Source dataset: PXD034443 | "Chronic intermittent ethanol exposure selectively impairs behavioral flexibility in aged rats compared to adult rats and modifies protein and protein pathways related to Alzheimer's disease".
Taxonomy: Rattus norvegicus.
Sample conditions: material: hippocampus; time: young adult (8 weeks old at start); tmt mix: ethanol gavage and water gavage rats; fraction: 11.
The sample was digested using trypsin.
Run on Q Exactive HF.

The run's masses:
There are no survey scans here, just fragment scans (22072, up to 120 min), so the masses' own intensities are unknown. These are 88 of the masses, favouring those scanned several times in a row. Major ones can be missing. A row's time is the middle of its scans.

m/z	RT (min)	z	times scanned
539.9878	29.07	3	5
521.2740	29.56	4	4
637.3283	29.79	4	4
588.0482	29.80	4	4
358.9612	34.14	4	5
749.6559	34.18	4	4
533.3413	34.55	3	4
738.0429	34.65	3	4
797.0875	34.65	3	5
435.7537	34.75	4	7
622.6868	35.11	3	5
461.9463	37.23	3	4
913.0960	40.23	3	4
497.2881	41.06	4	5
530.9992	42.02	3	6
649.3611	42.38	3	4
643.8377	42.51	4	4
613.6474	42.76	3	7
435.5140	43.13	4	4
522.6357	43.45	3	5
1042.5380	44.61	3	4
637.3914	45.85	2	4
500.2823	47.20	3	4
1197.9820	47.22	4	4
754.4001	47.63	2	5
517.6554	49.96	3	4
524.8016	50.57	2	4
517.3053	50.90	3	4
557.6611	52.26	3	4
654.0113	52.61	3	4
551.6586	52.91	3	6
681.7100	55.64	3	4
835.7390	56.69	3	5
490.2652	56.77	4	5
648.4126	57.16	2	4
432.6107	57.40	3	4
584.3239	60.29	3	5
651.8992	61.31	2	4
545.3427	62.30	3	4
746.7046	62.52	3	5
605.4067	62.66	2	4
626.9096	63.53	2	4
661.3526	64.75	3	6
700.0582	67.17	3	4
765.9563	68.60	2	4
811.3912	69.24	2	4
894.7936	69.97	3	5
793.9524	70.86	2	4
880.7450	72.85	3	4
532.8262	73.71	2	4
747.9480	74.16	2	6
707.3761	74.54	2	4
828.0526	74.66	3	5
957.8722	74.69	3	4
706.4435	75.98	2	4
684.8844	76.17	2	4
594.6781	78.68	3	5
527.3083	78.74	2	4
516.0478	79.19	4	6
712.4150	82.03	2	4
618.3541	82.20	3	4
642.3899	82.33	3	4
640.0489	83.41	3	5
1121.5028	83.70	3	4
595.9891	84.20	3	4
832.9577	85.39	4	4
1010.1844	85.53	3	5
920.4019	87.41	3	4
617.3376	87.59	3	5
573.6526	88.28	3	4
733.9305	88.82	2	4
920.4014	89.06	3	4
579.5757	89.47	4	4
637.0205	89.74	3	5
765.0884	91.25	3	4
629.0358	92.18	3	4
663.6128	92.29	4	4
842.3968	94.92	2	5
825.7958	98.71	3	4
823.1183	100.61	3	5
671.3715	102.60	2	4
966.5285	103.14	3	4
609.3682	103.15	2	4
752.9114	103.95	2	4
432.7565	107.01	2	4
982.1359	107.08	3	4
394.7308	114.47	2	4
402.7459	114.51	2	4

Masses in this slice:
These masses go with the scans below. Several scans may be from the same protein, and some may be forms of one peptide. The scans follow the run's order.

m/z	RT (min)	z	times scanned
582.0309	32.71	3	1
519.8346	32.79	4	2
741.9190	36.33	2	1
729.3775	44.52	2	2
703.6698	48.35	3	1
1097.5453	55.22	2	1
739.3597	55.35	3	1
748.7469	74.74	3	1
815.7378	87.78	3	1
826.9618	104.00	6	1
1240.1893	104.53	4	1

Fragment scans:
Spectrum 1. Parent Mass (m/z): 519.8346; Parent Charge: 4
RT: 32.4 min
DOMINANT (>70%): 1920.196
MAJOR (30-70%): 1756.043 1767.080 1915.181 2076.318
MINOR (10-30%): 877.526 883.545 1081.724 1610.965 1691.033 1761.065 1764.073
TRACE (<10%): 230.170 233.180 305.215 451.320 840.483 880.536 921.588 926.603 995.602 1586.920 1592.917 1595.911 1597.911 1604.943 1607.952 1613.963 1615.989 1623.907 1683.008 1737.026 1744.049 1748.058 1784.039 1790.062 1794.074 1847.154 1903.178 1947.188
Ranked matches: {"(tmtpro)-K(tmtpro)EEPTK(tmtpro)K(tmtpro)": 0.90}
Peak annotations:
451.320  y1+
1081.724  y4+
995.602  b3+
2076.318  p+
305.215  whole tag

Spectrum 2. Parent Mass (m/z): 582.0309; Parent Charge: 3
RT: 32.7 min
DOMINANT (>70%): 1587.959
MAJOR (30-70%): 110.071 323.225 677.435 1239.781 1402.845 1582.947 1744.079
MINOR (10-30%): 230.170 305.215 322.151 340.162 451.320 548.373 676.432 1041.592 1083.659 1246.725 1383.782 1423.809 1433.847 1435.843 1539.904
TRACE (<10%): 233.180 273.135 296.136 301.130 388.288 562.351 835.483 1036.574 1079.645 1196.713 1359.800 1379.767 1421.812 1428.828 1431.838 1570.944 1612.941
Ranked matches: {"(tmtpro)-AATESK(tmtpro)PK(tmtpro)": 0.90}
Peak annotations:
451.320  y1+
548.373  y2+
1196.713  b6+
1744.079  p+
305.215  whole tag

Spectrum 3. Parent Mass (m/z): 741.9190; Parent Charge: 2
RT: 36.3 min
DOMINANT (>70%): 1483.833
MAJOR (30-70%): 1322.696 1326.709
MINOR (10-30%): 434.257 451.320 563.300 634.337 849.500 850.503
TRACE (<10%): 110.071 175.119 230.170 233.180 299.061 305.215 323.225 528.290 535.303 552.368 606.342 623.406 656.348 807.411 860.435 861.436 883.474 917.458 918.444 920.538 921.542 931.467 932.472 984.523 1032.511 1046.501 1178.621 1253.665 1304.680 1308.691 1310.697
Ranked matches: {"(tmtpro)-EEAPEATK(tmtpro)": 0.99}
Peak annotations:
451.320  y1+
552.368  y2+
623.406  y3+
849.500  y5+
920.538  y6+
434.257  b1+
563.300  b2+
634.337  b3+
860.435  b5+
931.467  b6+
1032.511  b7+
535.303  a2+
606.342  a3+
305.215  whole tag
850.503  y5+ isotope

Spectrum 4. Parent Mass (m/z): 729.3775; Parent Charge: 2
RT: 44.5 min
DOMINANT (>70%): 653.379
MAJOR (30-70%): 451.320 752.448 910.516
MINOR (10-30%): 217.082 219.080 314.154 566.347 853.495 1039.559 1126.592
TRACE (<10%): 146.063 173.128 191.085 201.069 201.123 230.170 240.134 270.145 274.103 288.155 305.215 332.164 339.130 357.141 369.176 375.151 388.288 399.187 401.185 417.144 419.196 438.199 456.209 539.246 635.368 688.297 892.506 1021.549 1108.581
Ranked matches: {"MSISEGTVSDK(tmtpro)": 0.99}
Peak annotations:
451.320  y1+
566.347  y2+
653.379  y3+
752.448  y4+
853.495  y5+
910.516  y6+
1039.559  y7+
1126.592  y8+
219.080  b2+
332.164  b3+
419.196  b4+
635.368  y3-H2O+
892.506  y6-H2O+
1021.549  y7-H2O+
1108.581  y8-H2O+
201.069  b2-H2O+
314.154  b3-H2O+
401.185  b4-H2O+
688.297  b7-H2O+
191.085  a2+
173.128  int. SI-CO
201.123  int. SI
217.082  int. SE
270.145  int. SIS-H2O
274.103  int. SEG
288.155  int. SIS
375.151  int. SEGT
305.215  whole tag

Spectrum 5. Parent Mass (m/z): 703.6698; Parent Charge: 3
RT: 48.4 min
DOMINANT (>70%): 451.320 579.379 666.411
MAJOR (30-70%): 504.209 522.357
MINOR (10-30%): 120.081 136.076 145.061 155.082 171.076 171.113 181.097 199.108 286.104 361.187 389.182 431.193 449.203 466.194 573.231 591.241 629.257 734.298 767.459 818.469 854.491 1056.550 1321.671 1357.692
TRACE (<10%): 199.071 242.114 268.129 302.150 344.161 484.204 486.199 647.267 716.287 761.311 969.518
Ranked matches: {"ESSPTYSPGFSDSTSGAK(tmtpro)": 0.99}
Peak annotations:
451.320  y1+
522.357  y2+
579.379  y3+
666.411  y4+
767.459  y5+
854.491  y6+
969.518  y7+
1056.550  y8+
1357.692  y11+
199.071  b2-H2O+
286.104  b3-H2O+
484.204  b5-H2O+
647.267  b6-H2O+
734.298  b7-H2O+
145.061  int. SG
155.082  int. PG
171.113  int. PT-CO
181.097  int. PT-H2O
199.108  int. PT
242.114  int. SPG
302.150  int. PGF
389.182  int. SPGF
449.203  int. SPTY
504.209  int. PGFSD
591.241  int. PGFSDS
120.081  Imm-F
136.076  Imm-Y

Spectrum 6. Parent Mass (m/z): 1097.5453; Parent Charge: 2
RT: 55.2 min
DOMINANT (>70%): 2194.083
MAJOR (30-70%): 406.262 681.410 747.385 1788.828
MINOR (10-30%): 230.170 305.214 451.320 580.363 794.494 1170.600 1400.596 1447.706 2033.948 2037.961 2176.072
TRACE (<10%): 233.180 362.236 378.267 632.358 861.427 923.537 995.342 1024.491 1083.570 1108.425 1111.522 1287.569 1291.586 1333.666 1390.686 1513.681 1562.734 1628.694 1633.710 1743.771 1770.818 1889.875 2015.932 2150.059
Ranked matches: {"(tmtpro)-TPEDGGYSC(cam)EITEK(tmtpro)": 0.99}
Peak annotations:
451.320  y1+
580.363  y2+
681.410  y3+
794.494  y4+
923.537  y5+
1083.570  y6+
1170.600  y7+
1333.666  y8+
1390.686  y9+
1447.706  y10+
1562.734  y11+
1788.828  y13+
406.262  b1+
632.358  b3+
747.385  b4+
861.427  b6+
1024.491  b7+
1111.522  b8+
1400.596  b10+
1513.681  b11+
1743.771  b13+
1770.818  y13-H2O+
378.267  a1+
2194.083  p+
305.214  whole tag

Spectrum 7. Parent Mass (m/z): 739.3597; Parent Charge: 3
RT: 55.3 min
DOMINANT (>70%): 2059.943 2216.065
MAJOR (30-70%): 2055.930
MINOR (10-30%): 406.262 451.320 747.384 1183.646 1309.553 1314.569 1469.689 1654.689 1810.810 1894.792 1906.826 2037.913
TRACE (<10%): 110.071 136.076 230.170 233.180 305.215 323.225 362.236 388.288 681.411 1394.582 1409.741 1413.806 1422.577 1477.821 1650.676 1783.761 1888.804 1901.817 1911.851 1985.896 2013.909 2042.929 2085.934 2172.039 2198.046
Ranked matches: {"(tmtpro)-TPEDGGYSC(cam)EITEK(tmtpro) and a sodium ion in place of a proton (+21.982 Da), position not fixed by the fragments": 0.40, "none of these": 0.60}
Peak annotations:
451.320  y1+
681.411  y3+
1469.689  y10+
1810.810  y13+
406.262  b1+
747.384  b4+
1422.577  b10+
1394.582  a10+
2216.065  p+
136.076  Imm-Y
305.215  whole tag

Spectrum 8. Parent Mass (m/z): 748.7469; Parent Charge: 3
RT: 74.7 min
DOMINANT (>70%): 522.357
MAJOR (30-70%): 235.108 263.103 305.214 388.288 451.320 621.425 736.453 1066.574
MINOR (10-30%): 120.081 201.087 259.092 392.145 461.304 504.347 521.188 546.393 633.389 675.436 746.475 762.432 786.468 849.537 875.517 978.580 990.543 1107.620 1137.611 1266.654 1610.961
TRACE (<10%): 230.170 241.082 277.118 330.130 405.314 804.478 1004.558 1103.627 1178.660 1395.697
Ranked matches: {"DFEELK(tmtpro)AEEIDVAK(tmtpro)": 0.99}
Peak annotations:
451.320  y1+
522.357  y2+
621.425  y3+
736.453  y4+
849.537  y5+
978.580  y6+
1107.620  y7+
1178.660  y8+
1610.961  y9+
263.103  b2+
392.145  b3+
521.188  b4+
1066.574  b6+
1137.611  b7+
1266.654  b8+
1395.697  b9+
504.347  y2-H2O+
235.108  a2+
201.087  int. AE
241.082  int. EE-H2O
259.092  int. EE
277.118  int. FE
330.130  int. AEE
546.393  int. LK(tmtpro)
633.389  int. K(tmtpro)AE
675.436  int. ELK(tmtpro)
746.475  int. ELK(tmtpro)A
762.432  int. K(tmtpro)AEE
804.478  int. EELK(tmtpro)
120.081  Imm-F
305.214  whole tag

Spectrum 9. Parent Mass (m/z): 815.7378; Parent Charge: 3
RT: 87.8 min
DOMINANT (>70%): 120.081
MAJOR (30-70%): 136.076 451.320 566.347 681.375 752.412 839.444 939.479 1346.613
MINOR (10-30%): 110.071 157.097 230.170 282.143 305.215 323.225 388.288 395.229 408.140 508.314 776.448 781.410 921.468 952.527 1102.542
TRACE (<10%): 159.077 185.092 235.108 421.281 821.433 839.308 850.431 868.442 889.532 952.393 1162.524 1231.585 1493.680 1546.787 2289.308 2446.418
Ranked matches: {"SPPLIGSESAYEDFLSADDK(tmtpro)": 0.99}
Peak annotations:
451.320  y1+
566.347  y2+
681.375  y3+
752.412  y4+
839.444  y5+
952.527  y6+
185.092  b2+
282.143  b3+
395.229  b4+
508.314  b5+
781.410  b8+
868.442  b9+
939.479  b10+
1102.542  b11+
1231.585  b12+
1346.613  b13+
1493.680  b14+
821.433  y5-H2O+
850.431  b9-H2O+
921.468  b10-H2O+
157.097  a2+
159.077  int. SA
235.108  int. AY
408.140  int. YED
421.281  int. PPLI
120.081  Imm-F
136.076  Imm-Y
305.215  whole tag

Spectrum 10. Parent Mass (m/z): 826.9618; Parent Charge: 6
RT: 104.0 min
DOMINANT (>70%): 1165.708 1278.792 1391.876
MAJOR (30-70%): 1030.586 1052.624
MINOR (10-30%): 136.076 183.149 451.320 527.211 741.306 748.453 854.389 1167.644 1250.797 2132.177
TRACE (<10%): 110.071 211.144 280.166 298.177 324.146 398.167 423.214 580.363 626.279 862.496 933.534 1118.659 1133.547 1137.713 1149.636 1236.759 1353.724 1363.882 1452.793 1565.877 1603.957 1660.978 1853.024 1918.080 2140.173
Ranked matches: {"(tmtpro)-DK(tmtpro)AELILPNGQEVDIPISYLTSVSSLIVWHPANPAEK(tmtpro)": 0.90}
Peak annotations:
451.320  y1+
580.363  y2+
748.453  y4+
862.496  y5+
933.534  y6+
1030.586  y7+
1167.644  y8+
1353.724  y9+
1452.793  y10+
1565.877  y11+
1853.024  y14+
2140.173  y17+
1052.624  b4+
1165.708  b5+
1278.792  b6+
1391.876  b7+
1149.636  y8-H2O+
1137.713  a5+
1250.797  a6+
1363.882  a7+
183.149  int. LP-CO
211.144  int. LP
280.166  int. PIS-H2O
298.177  int. PIS
324.146  int. WH
423.214  int. VWH
110.071  Imm-H
136.076  Imm-Y

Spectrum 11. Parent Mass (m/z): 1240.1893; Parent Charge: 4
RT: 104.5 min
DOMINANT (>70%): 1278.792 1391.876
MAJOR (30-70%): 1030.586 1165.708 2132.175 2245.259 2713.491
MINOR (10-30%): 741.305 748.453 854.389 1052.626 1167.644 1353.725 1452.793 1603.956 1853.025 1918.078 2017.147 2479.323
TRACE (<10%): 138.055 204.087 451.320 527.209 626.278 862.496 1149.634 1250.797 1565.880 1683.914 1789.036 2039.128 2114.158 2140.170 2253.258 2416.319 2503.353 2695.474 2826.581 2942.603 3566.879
Relative to scan 10, the neutral mass is about 1.00 Da heavier. The peaks in common include scan 10's y5+, y7+, y8+, y9+, y10+, y11+, y14+ and y17+.
Ranked matches: {"(tmtpro)-DK(tmtpro)AELILPN(deam)GQEVDIPISYLTSVSSLIVWHPANPAEK(tmtpro)": 0.95}
Peak annotations:
451.320  y1+
748.453  y4+
862.496  y5+
1030.586  y7+
1167.644  y8+
1353.725  y9+
1452.793  y10+
1565.880  y11+
1853.025  y14+
2039.128  y16+
2140.170  y17+
2253.258  y18+
2416.319  y19+
2503.353  y20+
2713.491  y22+
2826.581  y23+
3566.879  y30+
1052.626  b4+
1165.708  b5+
1278.792  b6+
1391.876  b7+
1603.956  b9+
1789.036  b11+
1918.078  b12+
2017.147  b13+
2132.175  b14+
2245.259  b15+
1149.634  y8-H2O+
2695.474  y22-H2O+
2114.158  b14-H2O+
1250.797  a6+
527.209  int. PN(deam)GQE
626.278  int. PN(deam)GQEV

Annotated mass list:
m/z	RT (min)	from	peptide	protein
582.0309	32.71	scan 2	(tmtpro)-AATESK(tmtpro)PK(tmtpro)	Map1b
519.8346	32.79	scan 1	(tmtpro)-K(tmtpro)EEPTK(tmtpro)K(tmtpro)	Map1b
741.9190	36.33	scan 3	(tmtpro)-EEAPEATK(tmtpro)	Map1b
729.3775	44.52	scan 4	MSISEGTVSDK(tmtpro)	Map1b
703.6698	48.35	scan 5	ESSPTYSPGFSDSTSGAK(tmtpro)	Map1b
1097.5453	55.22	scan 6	(tmtpro)-TPEDGGYSC(cam)EITEK(tmtpro)	Map1b
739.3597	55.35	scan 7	(tmtpro)-TPEDGGYSC(cam)EITEK(tmtpro) with a sodium ion in place of a proton (+21.982 Da); the site is not settled (only a guess)	Map1b, if the peptide is right
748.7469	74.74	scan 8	DFEELK(tmtpro)AEEIDVAK(tmtpro)	Map1b
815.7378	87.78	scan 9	SPPLIGSESAYEDFLSADDK(tmtpro)	Map1b
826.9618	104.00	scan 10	(tmtpro)-DK(tmtpro)AELILPNGQEVDIPISYLTSVSSLIVWHPANPAEK(tmtpro)	Map1b
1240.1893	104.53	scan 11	(tmtpro)-DK(tmtpro)AELILPN(deam)GQEVDIPISYLTSVSSLIVWHPANPAEK(tmtpro)	Map1b

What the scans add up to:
- Scans 1, 2, 3, 4, 5, 6, 8, 9, 10 and 11: 9 peptides of Microtubule-associated protein 1B (Map1b, P15205). These scans cover residues 447-483, 563-570, 624-631, 759-765, 832-845, 1393-1412, 1512-1522, 1784-1801 and 1925-1938 of its 2461 residues. Scan 7 may belong here too.